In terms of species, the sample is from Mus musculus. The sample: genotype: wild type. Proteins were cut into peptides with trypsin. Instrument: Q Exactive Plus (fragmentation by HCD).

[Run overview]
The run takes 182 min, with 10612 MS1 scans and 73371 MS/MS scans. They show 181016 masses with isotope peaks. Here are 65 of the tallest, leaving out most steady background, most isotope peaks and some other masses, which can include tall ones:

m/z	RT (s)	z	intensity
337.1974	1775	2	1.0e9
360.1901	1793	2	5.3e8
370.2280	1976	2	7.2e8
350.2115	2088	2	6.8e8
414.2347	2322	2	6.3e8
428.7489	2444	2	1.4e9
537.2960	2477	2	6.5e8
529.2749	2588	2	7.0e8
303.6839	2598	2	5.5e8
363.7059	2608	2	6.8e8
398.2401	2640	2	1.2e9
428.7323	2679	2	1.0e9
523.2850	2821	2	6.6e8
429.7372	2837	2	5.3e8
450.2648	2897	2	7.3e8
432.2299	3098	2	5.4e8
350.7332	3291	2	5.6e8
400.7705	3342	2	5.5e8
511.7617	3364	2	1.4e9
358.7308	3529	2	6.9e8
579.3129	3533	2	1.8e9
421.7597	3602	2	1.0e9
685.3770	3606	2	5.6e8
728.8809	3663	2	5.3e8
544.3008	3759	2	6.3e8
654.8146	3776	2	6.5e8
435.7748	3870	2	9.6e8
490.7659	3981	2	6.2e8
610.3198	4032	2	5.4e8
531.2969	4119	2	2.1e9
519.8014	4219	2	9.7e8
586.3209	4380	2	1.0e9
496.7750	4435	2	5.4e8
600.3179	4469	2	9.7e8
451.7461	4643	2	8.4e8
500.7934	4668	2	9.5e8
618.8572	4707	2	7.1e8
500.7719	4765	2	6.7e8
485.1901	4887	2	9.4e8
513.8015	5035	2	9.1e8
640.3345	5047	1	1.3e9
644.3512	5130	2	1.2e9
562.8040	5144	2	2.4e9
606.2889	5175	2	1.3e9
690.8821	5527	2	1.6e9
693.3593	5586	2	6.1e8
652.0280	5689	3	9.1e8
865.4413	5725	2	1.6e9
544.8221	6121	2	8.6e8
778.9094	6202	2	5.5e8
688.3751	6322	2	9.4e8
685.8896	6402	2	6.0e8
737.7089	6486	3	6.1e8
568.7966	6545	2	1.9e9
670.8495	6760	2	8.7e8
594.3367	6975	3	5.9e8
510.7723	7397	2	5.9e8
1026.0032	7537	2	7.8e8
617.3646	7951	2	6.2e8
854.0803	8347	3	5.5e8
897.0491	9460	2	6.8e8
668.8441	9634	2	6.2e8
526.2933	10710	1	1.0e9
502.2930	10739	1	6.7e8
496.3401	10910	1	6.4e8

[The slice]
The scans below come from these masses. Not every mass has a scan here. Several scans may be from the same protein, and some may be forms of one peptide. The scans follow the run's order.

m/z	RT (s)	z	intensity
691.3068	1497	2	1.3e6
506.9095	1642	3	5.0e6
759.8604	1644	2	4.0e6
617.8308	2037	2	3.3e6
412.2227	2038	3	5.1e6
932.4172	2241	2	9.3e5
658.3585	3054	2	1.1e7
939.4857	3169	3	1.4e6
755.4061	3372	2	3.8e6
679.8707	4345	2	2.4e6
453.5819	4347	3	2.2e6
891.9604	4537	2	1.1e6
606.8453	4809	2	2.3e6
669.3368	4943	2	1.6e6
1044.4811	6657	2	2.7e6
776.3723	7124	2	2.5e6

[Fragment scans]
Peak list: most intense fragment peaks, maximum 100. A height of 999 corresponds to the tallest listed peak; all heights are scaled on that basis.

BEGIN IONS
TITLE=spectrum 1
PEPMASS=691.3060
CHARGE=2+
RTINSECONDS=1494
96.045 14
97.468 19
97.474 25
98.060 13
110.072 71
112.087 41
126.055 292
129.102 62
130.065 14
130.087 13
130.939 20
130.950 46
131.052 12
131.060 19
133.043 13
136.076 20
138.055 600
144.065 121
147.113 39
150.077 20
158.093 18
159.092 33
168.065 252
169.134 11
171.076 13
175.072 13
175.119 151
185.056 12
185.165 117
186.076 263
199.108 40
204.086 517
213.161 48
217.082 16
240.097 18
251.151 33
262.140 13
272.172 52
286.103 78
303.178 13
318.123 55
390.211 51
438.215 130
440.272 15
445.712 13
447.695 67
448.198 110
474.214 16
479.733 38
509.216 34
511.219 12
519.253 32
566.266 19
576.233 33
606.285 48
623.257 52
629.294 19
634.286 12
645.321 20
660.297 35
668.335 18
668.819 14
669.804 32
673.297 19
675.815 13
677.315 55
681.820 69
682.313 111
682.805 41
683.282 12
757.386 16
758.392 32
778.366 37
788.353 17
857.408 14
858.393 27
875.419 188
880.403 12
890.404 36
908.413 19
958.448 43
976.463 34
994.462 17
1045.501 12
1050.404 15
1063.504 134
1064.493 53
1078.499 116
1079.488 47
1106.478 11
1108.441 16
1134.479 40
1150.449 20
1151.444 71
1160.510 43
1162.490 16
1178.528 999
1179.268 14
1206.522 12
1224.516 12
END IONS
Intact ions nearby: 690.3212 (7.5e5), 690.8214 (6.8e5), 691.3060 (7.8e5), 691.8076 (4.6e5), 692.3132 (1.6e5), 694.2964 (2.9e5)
Proposed sequence: DSTPTASESQR with O-linked sugar of composition HexNAc1 (+203.079 Da); the site is not settled
Conf.: 90%
Close rivals: none close
Annotation: 112.087 (immonium R-NH3), 138.055 (HexNAc fragment oxonium), 144.065 (HexNAc fragment oxonium), 158.093 (y1-NH3), 168.065 (HexNAc-2H2O oxonium), 175.072 (a2), 175.119 (y1), 185.056 (b2-H2O), 186.076 (HexNAc-H2O oxonium), 199.108 (TP internal), 204.086 (HexNAc oxonium), 217.082 (SE internal), 286.103 (b3-H2O), 303.178 (y2), 390.211 (y3), 438.215 (y8++), 479.733 (y9-H2O++), 519.253 (y4), 606.285 (y5), 660.297 (y6-NH3), 677.315 (y6), 778.366 (y7), 857.408 (y8-H2O), 858.393 (y8-NH3), 875.419 (y8), 958.448 (y9-H2O), 976.463 (y9), 1045.501 (y10-H2O), 1063.504 (y10), 1178.528 (Y0)

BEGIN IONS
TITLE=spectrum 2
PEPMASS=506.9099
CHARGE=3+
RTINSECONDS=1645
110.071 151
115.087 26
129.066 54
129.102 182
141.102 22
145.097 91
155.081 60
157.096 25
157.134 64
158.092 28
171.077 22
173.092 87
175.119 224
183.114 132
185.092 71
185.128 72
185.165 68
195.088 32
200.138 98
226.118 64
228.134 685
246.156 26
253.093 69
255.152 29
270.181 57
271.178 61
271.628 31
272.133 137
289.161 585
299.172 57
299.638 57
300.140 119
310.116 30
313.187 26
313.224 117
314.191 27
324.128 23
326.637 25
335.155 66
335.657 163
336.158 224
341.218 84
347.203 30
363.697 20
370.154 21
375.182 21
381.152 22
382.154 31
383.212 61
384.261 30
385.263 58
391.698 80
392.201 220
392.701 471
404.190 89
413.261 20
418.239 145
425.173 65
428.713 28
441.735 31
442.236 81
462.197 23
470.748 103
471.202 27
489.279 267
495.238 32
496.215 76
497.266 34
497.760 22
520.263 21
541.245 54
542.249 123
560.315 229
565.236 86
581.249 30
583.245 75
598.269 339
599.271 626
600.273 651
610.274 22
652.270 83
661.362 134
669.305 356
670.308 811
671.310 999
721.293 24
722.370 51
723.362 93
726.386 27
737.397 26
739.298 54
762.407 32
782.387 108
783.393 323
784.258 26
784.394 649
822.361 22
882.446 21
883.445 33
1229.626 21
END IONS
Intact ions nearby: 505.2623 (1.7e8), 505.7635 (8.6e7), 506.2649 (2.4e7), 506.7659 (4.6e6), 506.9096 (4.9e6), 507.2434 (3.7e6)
Proposed sequence: HDATASSSTTAAATAR
Conf.: 99%
Close rivals: none close
Annotation: 110.071 (immonium H), 158.092 (y1-NH3), 175.119 (y1), 246.156 (y2), 253.093 (b2), 324.128 (b3), 326.637 (b7-H2O++), 347.203 (y3), 370.154 (b8-H2O++), 418.239 (y4), 425.173 (b4), 471.202 (b10-H2O++), 489.279 (y5), 496.215 (b5), 560.315 (y6), 565.236 (b6-H2O), 583.245 (b6), 652.270 (b7-H2O), 661.362 (y7), 739.298 (b8-H2O), 762.407 (y8)

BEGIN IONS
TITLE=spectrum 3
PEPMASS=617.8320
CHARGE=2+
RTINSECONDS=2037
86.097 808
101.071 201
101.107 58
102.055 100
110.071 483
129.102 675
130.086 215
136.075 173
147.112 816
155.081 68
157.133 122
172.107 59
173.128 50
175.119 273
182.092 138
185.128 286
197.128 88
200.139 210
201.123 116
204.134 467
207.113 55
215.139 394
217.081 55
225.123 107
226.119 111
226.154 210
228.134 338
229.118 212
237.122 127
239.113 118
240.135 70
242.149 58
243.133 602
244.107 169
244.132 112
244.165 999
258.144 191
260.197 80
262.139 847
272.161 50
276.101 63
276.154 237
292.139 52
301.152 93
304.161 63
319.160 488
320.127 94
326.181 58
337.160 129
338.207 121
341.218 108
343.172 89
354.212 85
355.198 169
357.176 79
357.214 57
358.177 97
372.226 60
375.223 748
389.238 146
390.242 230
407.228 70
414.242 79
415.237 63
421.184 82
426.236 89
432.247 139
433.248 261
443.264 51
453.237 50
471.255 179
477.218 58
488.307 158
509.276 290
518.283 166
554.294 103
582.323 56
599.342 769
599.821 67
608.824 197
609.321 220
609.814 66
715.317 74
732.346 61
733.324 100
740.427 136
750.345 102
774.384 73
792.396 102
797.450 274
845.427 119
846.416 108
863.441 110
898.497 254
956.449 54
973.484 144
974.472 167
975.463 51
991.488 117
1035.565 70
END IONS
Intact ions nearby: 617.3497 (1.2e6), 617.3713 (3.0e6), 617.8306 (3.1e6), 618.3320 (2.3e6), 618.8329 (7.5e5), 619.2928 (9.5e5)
Proposed sequence: QAHTGPSALQPK
Conf.: 99%
Close rivals: none close
Annotation: 86.097 (immonium L/I), 101.071 (a1), 101.107 (immonium K), 110.071 (immonium H), 129.102 (y1-H2O), 130.086 (y1-NH3), 147.112 (y1), 172.107 (a2), 182.092 (b2-H2O), 226.154 (y2-H2O), 244.165 (y2), 272.161 (SAL internal), 337.160 (b3), 354.212 (y3-H2O), 355.198 (y3-NH3), 372.226 (y3), 421.184 (b4-NH3), 477.218 (b5-H2O), 509.276 (y10-H2O++), 518.283 (y10++), 608.824 (precursor-H2O++), 609.321 (precursor-NH3++), 732.346 (b8-H2O), 733.324 (b8-NH3), 740.427 (y7), 750.345 (b8), 797.450 (y8), 845.427 (b9-H2O), 846.416 (b9-NH3), 863.441 (b9), 898.497 (y9), 973.484 (b10-H2O), 974.472 (b10-NH3), 991.488 (b10), 1035.565 (y10)

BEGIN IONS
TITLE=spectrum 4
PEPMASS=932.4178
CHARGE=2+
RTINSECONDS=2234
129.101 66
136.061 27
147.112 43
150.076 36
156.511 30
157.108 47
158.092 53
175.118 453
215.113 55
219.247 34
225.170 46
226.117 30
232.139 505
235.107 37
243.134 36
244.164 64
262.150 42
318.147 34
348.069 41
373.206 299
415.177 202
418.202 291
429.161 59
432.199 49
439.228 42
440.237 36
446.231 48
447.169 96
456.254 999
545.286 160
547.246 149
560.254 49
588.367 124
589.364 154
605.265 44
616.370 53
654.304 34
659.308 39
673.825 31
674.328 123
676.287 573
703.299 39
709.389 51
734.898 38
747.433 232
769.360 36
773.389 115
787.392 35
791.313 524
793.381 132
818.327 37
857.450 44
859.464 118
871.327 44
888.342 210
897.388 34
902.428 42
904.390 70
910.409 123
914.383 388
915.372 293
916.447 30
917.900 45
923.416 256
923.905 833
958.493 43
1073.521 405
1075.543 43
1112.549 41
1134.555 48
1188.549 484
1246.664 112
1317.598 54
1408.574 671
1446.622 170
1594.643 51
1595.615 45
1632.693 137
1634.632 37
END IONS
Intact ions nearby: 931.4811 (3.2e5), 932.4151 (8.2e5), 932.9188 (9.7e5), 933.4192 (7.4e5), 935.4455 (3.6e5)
Proposed sequence: RIADSSVQTDDEEGEGR
Conf.: 99%
Close rivals: none close
Annotation: 157.108 (y1-H2O), 158.092 (y1-NH3), 175.118 (y1), 215.113 (y2-NH3), 232.139 (y2), 418.202 (y4), 439.228 (b4-NH3), 456.254 (b4), 547.246 (y5), 676.287 (y6), 791.313 (y7), 857.450 (b8), 923.416 (precursor-H2O++), 923.905 (precursor-NH3++), 958.493 (b9), 1073.521 (b10), 1188.549 (b11), 1317.598 (b12), 1408.574 (y13), 1446.622 (b13), 1594.643 (y15), 1632.693 (b15)

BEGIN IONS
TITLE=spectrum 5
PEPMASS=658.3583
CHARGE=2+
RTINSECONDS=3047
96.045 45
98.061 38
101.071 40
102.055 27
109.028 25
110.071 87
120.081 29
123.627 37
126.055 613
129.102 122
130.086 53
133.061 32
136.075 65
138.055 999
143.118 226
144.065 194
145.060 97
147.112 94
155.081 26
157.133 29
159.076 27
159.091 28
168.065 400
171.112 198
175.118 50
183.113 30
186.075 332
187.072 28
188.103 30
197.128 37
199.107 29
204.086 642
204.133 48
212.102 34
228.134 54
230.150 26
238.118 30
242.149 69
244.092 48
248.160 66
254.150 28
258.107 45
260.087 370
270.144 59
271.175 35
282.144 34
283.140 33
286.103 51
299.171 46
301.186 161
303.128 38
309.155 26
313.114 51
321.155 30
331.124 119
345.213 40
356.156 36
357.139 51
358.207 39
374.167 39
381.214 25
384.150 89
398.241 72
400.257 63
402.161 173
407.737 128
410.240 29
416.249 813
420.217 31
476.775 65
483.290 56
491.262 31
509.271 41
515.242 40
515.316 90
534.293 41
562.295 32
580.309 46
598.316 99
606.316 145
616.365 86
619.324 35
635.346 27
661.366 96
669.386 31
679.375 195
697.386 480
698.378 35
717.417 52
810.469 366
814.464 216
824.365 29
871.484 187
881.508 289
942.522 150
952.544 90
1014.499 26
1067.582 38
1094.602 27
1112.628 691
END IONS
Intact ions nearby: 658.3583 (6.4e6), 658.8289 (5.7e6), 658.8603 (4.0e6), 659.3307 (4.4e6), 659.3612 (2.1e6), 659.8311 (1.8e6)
Proposed sequence: GLAGPTTVPATK with O-linked sugar of composition HexNAc1 (+203.079 Da) (unlocalised)
Conf.: 90%
Close rivals: none close
Annotation: 129.102 (y1-H2O), 130.086 (y1-NH3), 138.055 (HexNAc fragment oxonium), 143.118 (a2), 144.065 (HexNAc fragment oxonium), 147.112 (y1), 155.081 (GP internal), 168.065 (HexNAc-2H2O oxonium), 171.112 (b2), 186.075 (HexNAc-H2O oxonium), 197.128 (VP internal), 199.107 (PT internal), 204.086 (HexNAc oxonium), 230.150 (y2-H2O), 242.149 (b3), 248.160 (y2), 270.144 (PAT internal), 271.175 (a4), 299.171 (b4), 301.186 (y3-H2O), 398.241 (y4-H2O), 407.737 (y8++), 416.249 (y4), 515.316 (y5), 580.309 (b7-H2O), 598.316 (b7), 616.365 (y6), 679.375 (b8-H2O), 697.386 (b8), 717.417 (y7), 814.464 (y8), 871.484 (y9), 942.522 (y10), 1112.628 (Y0)

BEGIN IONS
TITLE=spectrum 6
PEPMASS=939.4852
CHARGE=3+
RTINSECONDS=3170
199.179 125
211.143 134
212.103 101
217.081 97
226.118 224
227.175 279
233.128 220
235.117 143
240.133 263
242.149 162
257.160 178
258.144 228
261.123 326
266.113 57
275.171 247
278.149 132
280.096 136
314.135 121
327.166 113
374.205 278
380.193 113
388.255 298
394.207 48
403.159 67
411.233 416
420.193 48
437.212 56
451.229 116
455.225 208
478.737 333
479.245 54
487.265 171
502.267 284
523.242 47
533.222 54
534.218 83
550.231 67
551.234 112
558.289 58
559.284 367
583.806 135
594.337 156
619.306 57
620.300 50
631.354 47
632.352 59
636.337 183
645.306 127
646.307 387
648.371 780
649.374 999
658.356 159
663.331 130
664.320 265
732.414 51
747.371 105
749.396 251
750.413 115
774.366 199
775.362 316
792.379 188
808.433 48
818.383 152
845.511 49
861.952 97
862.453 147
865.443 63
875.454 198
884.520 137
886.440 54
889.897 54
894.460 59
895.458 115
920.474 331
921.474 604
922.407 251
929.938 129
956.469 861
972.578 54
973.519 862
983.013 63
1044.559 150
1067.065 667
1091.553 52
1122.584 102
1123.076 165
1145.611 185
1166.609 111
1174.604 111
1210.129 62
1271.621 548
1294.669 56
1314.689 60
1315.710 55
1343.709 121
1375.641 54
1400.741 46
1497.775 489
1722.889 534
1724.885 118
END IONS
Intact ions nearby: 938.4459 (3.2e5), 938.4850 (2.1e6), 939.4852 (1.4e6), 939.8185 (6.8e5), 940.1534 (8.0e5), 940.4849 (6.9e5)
Proposed sequence: GTAPAASQPAGK[+57.0215]PQPGPTTAPGPQPAGPPR
Conf.: 40%
Close rivals: something else, 60%
Annotation: 212.103 (b3-H2O), 226.118 (PAG internal), 240.133 (APA internal), 327.166 (b4), 380.193 (b5-H2O), 394.207 (PQPA internal), 411.233 (K[+57.0215]PQ internal), 451.229 (b6-H2O), 455.225 (PAASQ internal), 487.265 (y10++), 594.337 (y6), 749.396 (y16++), 861.952 (y18++), 862.453 (y18++ isotope), 920.474 (y29+++), 973.519 (y10), 983.013 (y20++), 1044.559 (y11), 1067.065 (y22++), 1122.584 (y23-NH3++), 1123.076 (y23-NH3++ isotope), 1145.611 (y12), 1174.604 (y24++), 1210.129 (y25++), 1343.709 (y14), 1400.741 (y15), 1497.775 (y16), 1722.889 (y18)

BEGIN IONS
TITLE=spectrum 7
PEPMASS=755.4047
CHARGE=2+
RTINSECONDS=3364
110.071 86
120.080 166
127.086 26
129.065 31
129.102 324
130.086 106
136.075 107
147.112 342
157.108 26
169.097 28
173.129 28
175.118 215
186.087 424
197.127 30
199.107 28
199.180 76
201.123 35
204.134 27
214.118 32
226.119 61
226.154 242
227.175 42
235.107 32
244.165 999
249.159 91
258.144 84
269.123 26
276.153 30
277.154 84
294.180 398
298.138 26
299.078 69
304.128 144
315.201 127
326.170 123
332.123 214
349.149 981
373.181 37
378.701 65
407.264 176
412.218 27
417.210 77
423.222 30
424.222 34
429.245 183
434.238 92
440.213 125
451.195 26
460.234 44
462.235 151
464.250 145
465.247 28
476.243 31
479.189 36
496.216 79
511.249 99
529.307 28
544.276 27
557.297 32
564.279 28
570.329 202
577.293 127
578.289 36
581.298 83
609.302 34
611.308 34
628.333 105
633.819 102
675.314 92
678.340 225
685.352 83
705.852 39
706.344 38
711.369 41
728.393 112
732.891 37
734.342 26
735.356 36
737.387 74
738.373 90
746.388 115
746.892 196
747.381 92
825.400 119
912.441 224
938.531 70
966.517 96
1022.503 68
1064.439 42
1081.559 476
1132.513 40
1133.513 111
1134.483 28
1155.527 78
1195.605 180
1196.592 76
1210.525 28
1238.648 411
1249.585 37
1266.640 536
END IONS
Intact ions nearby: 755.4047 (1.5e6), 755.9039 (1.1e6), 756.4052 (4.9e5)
Proposed sequence: RSEALAGAPLDNAPK
Conf.: 99%
Close rivals: none close
Annotation: 129.102 (y1-H2O), 130.086 (y1-NH3), 147.112 (y1), 226.119 (GAP internal), 226.154 (y2-H2O), 244.165 (y2), 315.201 (y3), 326.170 (PLD internal), 373.181 (b3), 378.701 (b8++), 412.218 (y4-NH3), 429.245 (y4), 440.213 (PLDN internal), 511.249 (PLDNA internal), 529.307 (a5), 544.276 (y5), 557.297 (b5), 611.308 (b6-NH3), 628.333 (b6), 633.819 (b13++), 685.352 (b7), 737.387 (y7-NH3), 746.388 (precursor-H2O++), 746.892 (precursor-NH3++), 1081.559 (b11), 1195.605 (b12), 1238.648 (a13), 1266.640 (b13)

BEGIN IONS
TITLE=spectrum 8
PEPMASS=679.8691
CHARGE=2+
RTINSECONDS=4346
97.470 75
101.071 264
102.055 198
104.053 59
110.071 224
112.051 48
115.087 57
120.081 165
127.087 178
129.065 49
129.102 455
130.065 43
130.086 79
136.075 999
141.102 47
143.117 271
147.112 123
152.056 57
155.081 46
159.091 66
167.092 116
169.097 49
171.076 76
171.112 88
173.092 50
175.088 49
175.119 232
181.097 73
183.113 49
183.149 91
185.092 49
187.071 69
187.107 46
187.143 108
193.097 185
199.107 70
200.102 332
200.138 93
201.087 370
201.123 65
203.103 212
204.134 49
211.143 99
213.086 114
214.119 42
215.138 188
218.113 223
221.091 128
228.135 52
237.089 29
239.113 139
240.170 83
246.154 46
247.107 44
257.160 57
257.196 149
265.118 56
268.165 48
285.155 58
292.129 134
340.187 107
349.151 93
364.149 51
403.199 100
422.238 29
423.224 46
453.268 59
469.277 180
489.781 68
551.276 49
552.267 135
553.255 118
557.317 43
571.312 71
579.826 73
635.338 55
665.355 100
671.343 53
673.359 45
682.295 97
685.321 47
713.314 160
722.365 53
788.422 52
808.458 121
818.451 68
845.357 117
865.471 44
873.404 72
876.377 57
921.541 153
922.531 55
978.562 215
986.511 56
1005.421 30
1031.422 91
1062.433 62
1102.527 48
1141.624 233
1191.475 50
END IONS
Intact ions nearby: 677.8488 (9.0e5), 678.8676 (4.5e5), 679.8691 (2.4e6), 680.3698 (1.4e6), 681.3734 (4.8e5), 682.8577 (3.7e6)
Proposed sequence: KKPDPLEIGYQA
Conf.: 99%
Close rivals: none close
Annotation: 101.071 (immonium Q), 102.055 (immonium E), 136.075 (immonium Y), 200.102 (y2-H2O), 201.087 (y2-NH3), 218.113 (y2), 240.170 (b2-NH3), 257.196 (b2), 340.187 (PLE internal), 349.151 (GYQ internal), 364.149 (y3-NH3), 423.224 (PDPL internal), 453.268 (PLEI internal), 469.277 (b4), 489.781 (b9++), 551.276 (y5), 552.267 (PDPLE internal), 571.312 (b10++), 635.338 (b11++), 671.343 (precursor-NH3++), 808.458 (b7), 921.541 (b8), 978.562 (b9), 1102.527 (y10), 1141.624 (b10)

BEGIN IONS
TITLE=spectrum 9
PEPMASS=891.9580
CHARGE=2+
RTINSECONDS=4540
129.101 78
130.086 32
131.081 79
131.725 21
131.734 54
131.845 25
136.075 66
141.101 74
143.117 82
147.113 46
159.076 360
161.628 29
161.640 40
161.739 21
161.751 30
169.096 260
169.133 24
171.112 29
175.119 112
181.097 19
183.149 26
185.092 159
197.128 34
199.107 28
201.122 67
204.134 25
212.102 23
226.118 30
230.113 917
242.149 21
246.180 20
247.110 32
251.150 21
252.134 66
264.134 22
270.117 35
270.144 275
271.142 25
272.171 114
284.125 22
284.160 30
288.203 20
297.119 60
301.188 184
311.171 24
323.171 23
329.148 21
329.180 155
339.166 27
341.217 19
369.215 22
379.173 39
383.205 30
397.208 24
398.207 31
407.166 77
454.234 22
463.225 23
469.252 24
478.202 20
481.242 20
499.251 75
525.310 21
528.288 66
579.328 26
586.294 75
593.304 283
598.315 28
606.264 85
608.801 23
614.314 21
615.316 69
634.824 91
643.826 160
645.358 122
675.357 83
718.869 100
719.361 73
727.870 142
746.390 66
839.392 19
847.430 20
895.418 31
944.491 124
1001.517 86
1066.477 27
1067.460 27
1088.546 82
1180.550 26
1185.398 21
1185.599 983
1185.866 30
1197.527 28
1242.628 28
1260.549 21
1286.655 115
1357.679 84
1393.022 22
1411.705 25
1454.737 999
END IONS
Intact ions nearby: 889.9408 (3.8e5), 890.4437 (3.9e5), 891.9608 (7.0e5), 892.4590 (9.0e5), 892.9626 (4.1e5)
Proposed sequence: SAAVPATPSGPTAFQQPR
Conf.: 99%
Close rivals: none close
Annotation: 131.081 (a2), 141.101 (PA-CO internal), 143.117 (AV-CO internal), 159.076 (b2), 169.096 (PA internal), 169.133 (VP-CO internal), 171.112 (AV internal), 175.119 (y1), 181.097 (TP-H2O internal), 185.092 (PS internal), 197.128 (VP internal), 199.107 (TP internal), 212.102 (b3-H2O), 226.118 (QP internal), 230.113 (b3), 242.149 (AAV internal), 252.134 (PAT-H2O internal), 270.144 (PAT internal), 272.171 (y2), 301.188 (a4), 311.171 (b4-H2O), 329.180 (b4), 339.166 (PSGP internal), 369.215 (VPAT internal), 383.205 (y3-NH3), 528.288 (y4), 593.304 (y11++), 598.315 (b7), 634.824 (y12-H2O++), 643.826 (y12++), 675.357 (y5), 718.869 (y14-H2O++), 719.361 (y14-NH3++), 727.870 (y14++), 746.390 (y6), 944.491 (y8), 1001.517 (y9), 1088.546 (y10), 1185.599 (y11), 1286.655 (y12), 1357.679 (y13), 1454.737 (y14)

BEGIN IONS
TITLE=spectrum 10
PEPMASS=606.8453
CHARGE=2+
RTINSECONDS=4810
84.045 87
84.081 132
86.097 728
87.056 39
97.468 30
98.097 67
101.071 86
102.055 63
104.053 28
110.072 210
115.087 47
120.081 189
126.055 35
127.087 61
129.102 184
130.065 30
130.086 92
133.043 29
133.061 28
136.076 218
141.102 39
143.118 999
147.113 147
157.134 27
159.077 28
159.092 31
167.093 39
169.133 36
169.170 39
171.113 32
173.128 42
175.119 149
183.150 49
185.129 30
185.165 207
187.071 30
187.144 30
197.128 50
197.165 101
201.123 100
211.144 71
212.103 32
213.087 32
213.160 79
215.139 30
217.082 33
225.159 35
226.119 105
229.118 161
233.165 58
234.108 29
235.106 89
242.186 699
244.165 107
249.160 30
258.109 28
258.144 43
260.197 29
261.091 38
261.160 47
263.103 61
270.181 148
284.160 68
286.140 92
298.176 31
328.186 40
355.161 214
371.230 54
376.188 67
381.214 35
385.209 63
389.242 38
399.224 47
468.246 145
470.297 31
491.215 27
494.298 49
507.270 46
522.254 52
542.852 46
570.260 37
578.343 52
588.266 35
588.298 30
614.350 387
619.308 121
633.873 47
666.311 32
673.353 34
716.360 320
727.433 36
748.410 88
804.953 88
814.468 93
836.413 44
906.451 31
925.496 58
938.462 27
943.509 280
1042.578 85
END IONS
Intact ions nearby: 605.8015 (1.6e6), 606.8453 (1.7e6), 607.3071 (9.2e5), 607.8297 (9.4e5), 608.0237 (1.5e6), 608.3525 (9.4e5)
Proposed sequence: [+57.0215]-LVESLPQEIK
Conf.: 85%
Close rivals: something else, 15%
Annotation: 84.045 (immonium E-H2O), 84.081 (immonium K-NH3), 86.097 (immonium L/I), 101.071 (immonium Q), 102.055 (immonium E), 129.102 (y1-H2O), 130.086 (y1-NH3), 143.118 (a1), 147.113 (y1), 171.113 (b1), 173.128 (SL-CO internal), 183.150 (LP-CO internal), 201.123 (SL internal), 211.144 (LP internal), 217.082 (ES internal), 226.119 (PQ internal), 229.118 (VE internal), 242.186 (a2), 258.109 (QE internal), 260.197 (y2), 270.181 (b2), 298.176 (SLP internal), 355.161 (PQE internal), 371.230 (a3), 381.214 (b3-H2O), 389.242 (y3), 399.224 (b3), 468.246 (b4-H2O), 614.350 (y5), 727.433 (y6), 814.468 (y7), 925.496 (y8-H2O), 943.509 (y8), 1042.578 (y9)

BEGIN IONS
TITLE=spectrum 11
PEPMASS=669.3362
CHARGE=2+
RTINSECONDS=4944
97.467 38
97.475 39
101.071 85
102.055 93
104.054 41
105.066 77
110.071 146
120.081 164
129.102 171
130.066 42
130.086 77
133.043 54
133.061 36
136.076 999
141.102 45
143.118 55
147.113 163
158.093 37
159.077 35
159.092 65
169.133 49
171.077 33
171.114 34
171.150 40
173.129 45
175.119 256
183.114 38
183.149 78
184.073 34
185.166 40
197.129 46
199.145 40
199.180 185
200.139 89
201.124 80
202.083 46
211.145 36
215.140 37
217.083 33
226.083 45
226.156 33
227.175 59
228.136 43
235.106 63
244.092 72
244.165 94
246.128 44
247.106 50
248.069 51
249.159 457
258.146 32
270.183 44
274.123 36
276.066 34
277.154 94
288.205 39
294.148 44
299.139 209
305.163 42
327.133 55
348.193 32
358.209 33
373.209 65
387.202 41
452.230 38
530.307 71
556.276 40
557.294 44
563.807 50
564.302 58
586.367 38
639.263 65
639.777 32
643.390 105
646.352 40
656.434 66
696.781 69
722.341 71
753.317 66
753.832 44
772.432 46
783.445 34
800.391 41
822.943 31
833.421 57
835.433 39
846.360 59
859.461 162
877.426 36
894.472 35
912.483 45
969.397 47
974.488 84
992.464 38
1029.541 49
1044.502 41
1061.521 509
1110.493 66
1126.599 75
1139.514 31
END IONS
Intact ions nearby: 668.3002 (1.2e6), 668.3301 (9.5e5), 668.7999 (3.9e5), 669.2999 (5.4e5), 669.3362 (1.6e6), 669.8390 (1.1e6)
Proposed sequence: YLSDSELNQLR
Conf.: 99%
Close rivals: none close
Annotation: 101.071 (immonium Q), 102.055 (immonium E), 136.076 (immonium Y), 158.093 (y1-NH3), 175.119 (y1), 249.159 (a2), 277.154 (b2), 288.205 (y2), 530.307 (y4), 643.390 (y5), 772.432 (y6), 859.461 (y7), 974.488 (y8), 1044.502 (y9-NH3), 1061.521 (y9)

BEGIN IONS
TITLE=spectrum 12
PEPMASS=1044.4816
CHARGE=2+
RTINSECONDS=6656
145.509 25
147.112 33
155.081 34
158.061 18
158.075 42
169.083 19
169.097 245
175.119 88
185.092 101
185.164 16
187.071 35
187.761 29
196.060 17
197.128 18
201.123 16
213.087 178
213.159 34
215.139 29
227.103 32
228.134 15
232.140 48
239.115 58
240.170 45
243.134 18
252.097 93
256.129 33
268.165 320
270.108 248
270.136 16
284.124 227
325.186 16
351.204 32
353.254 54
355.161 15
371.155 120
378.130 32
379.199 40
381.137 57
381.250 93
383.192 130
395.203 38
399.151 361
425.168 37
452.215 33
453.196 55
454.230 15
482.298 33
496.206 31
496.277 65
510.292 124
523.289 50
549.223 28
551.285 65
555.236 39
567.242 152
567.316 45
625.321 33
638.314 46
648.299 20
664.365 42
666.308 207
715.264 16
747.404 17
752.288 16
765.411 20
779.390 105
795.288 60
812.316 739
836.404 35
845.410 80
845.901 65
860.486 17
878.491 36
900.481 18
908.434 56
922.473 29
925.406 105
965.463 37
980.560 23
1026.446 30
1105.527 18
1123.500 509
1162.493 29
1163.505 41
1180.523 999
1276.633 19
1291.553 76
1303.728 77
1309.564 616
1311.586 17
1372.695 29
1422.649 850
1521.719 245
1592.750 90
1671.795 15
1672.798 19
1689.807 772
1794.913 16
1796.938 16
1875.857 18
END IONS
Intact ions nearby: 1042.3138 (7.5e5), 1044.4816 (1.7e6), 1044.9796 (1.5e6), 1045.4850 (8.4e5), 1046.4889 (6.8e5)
Proposed sequence: DPGEPAVLEGPTLPC[+57.0215]C[+57.0215]YGR
Conf.: 99%
Close rivals: none close
Annotation: 155.081 (PG internal), 169.097 (PA internal), 175.119 (y1), 185.092 (a2), 185.164 (VL-CO internal), 187.071 (GE internal), 197.128 (TL-H2O internal), 213.087 (b2), 213.159 (VL internal), 215.139 (TL internal), 227.103 (EP internal), 232.140 (y2), 243.134 (LE internal), 252.097 (b3-H2O), 256.129 (GPT internal), 268.165 (PAV internal), 270.108 (b3), 284.124 (PGE internal), 355.161 (GEPA internal), 371.155 (a4), 381.137 (b4-H2O), 381.250 (PAVL internal), 395.203 (y3), 399.151 (b4), 452.215 (PGEPA internal), 496.206 (b5), 510.292 (PAVLE internal), 551.285 (PGEPAV internal), 555.236 (y4), 567.242 (b6), 567.316 (PAVLEG internal), 638.314 (a7), 648.299 (b7-H2O), 666.308 (b7), 715.264 (y5), 779.390 (b8), 795.288 (y6-NH3), 812.316 (y6), 836.404 (y15-H2O++), 845.410 (y15++), 908.434 (b9), 925.406 (y7), 965.463 (b10), 1026.446 (y8), 1123.500 (y9), 1163.505 (y10-NH3), 1180.523 (y10), 1276.633 (b13), 1291.553 (y11-H2O), 1309.564 (y11), 1422.649 (y12), 1521.719 (y13), 1592.750 (y14), 1671.795 (y15-H2O), 1672.798 (y15-H2O isotope), 1689.807 (y15), 1875.857 (y17)

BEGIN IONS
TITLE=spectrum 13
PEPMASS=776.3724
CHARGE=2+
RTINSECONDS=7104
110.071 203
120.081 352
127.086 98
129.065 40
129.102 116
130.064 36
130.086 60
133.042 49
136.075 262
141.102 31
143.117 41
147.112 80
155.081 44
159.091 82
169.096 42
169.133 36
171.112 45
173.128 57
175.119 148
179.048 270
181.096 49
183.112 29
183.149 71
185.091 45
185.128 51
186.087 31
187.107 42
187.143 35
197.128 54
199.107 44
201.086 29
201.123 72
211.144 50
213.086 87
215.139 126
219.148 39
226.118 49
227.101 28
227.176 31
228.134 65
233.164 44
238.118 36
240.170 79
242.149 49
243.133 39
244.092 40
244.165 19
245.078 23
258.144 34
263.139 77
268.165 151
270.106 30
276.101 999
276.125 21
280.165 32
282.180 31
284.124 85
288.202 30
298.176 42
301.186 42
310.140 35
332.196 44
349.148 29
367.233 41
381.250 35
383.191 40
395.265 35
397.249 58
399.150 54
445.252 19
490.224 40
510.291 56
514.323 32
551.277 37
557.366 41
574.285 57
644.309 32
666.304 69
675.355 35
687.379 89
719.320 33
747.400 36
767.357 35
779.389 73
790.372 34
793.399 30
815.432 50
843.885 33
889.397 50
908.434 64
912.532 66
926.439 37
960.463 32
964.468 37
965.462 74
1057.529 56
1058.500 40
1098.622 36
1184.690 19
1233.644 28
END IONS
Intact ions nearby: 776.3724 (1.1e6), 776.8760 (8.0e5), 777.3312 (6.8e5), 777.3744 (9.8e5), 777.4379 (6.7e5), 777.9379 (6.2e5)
Compared with scan 12, this peptide measures about 536.22 Da lighter. Shared peaks include that scan's b2, b3, b4, b7, b8, b9 and b10. Shifted by that mass: scan 12's y5 to 179.048 (y1 here), y6 to 276.101 (y2 here), y8 to 490.224 (y4 here), y10 to 644.309 (y6 here).
Proposed sequence: DPGEPAVLEGPTLPC[+57.0215]
Conf.: 99%
Close rivals: none close
Annotation: 133.042 (immonium C(cam)), 179.048 (y1), 185.091 (a2), 213.086 (b2), 268.165 (PAV internal), 270.106 (b3), 276.101 (y2), 284.124 (PGE internal), 381.250 (PAVL internal), 399.150 (b4), 490.224 (y4), 510.291 (PAVLE internal), 551.277 (PGEPAV internal), 644.309 (y6), 666.304 (b7), 767.357 (precursor-H2O++), 779.389 (b8), 908.434 (b9), 965.462 (b10)

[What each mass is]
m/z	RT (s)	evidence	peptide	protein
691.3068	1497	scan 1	DSTPTASESQR, carrying O-linked sugar of composition HexNAc1 (+203.079 Da) at an undetermined site	Bsn
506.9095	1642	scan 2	HDATASSSTTAAATAR	Bsn
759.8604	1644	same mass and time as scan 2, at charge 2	HDATASSSTTAAATAR	Bsn
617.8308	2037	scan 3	QAHTGPSALQPK	Bsn
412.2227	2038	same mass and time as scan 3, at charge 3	QAHTGPSALQPK	Bsn
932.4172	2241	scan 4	RIADSSVQTDDEEGEGR	Bsn
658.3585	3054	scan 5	GLAGPTTVPATK and O-linked sugar of composition HexNAc1 (+203.079 Da), position not fixed by the fragments	Bsn
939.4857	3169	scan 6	GTAPAASQPAGK[+57.0215]PQPGPTTAPGPQPAGPPR (only a guess)	Bsn, if the peptide is right
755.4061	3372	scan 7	RSEALAGAPLDNAPK	Mrpl12
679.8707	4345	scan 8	KKPDPLEIGYQA	Bsn
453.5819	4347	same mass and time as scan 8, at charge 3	KKPDPLEIGYQA	Bsn
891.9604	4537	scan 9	SAAVPATPSGPTAFQQPR	Bsn
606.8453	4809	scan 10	[+57.0215]-LVESLPQEIK	Mrpl12
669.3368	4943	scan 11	YLSDSELNQLR	Bsn
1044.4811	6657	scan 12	DPGEPAVLEGPTLPC[+57.0215]C[+57.0215]YGR	Bsn
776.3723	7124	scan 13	DPGEPAVLEGPTLPC[+57.0215]	Bsn

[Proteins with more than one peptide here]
- Scans 1, 2, 3, 4, 5, 8, 9, 11, 12 and 13: 10 peptides of Protein bassoon (Bsn, O88737). These scans cover residues 2587-2603, 2653-2668, 2770-2781, 2935-2946, 3020-3030, 3047-3064, 3252-3262, 3278-3296 and 3736-3747 of its 3942 residues. Scan 6 may belong here too.
- Scans 7 and 10: 2 peptides of Large ribosomal subunit protein bL12m (Mrpl12, Q9DB15). These scans cover residues 45-59 and 167-176 of its 201 residues.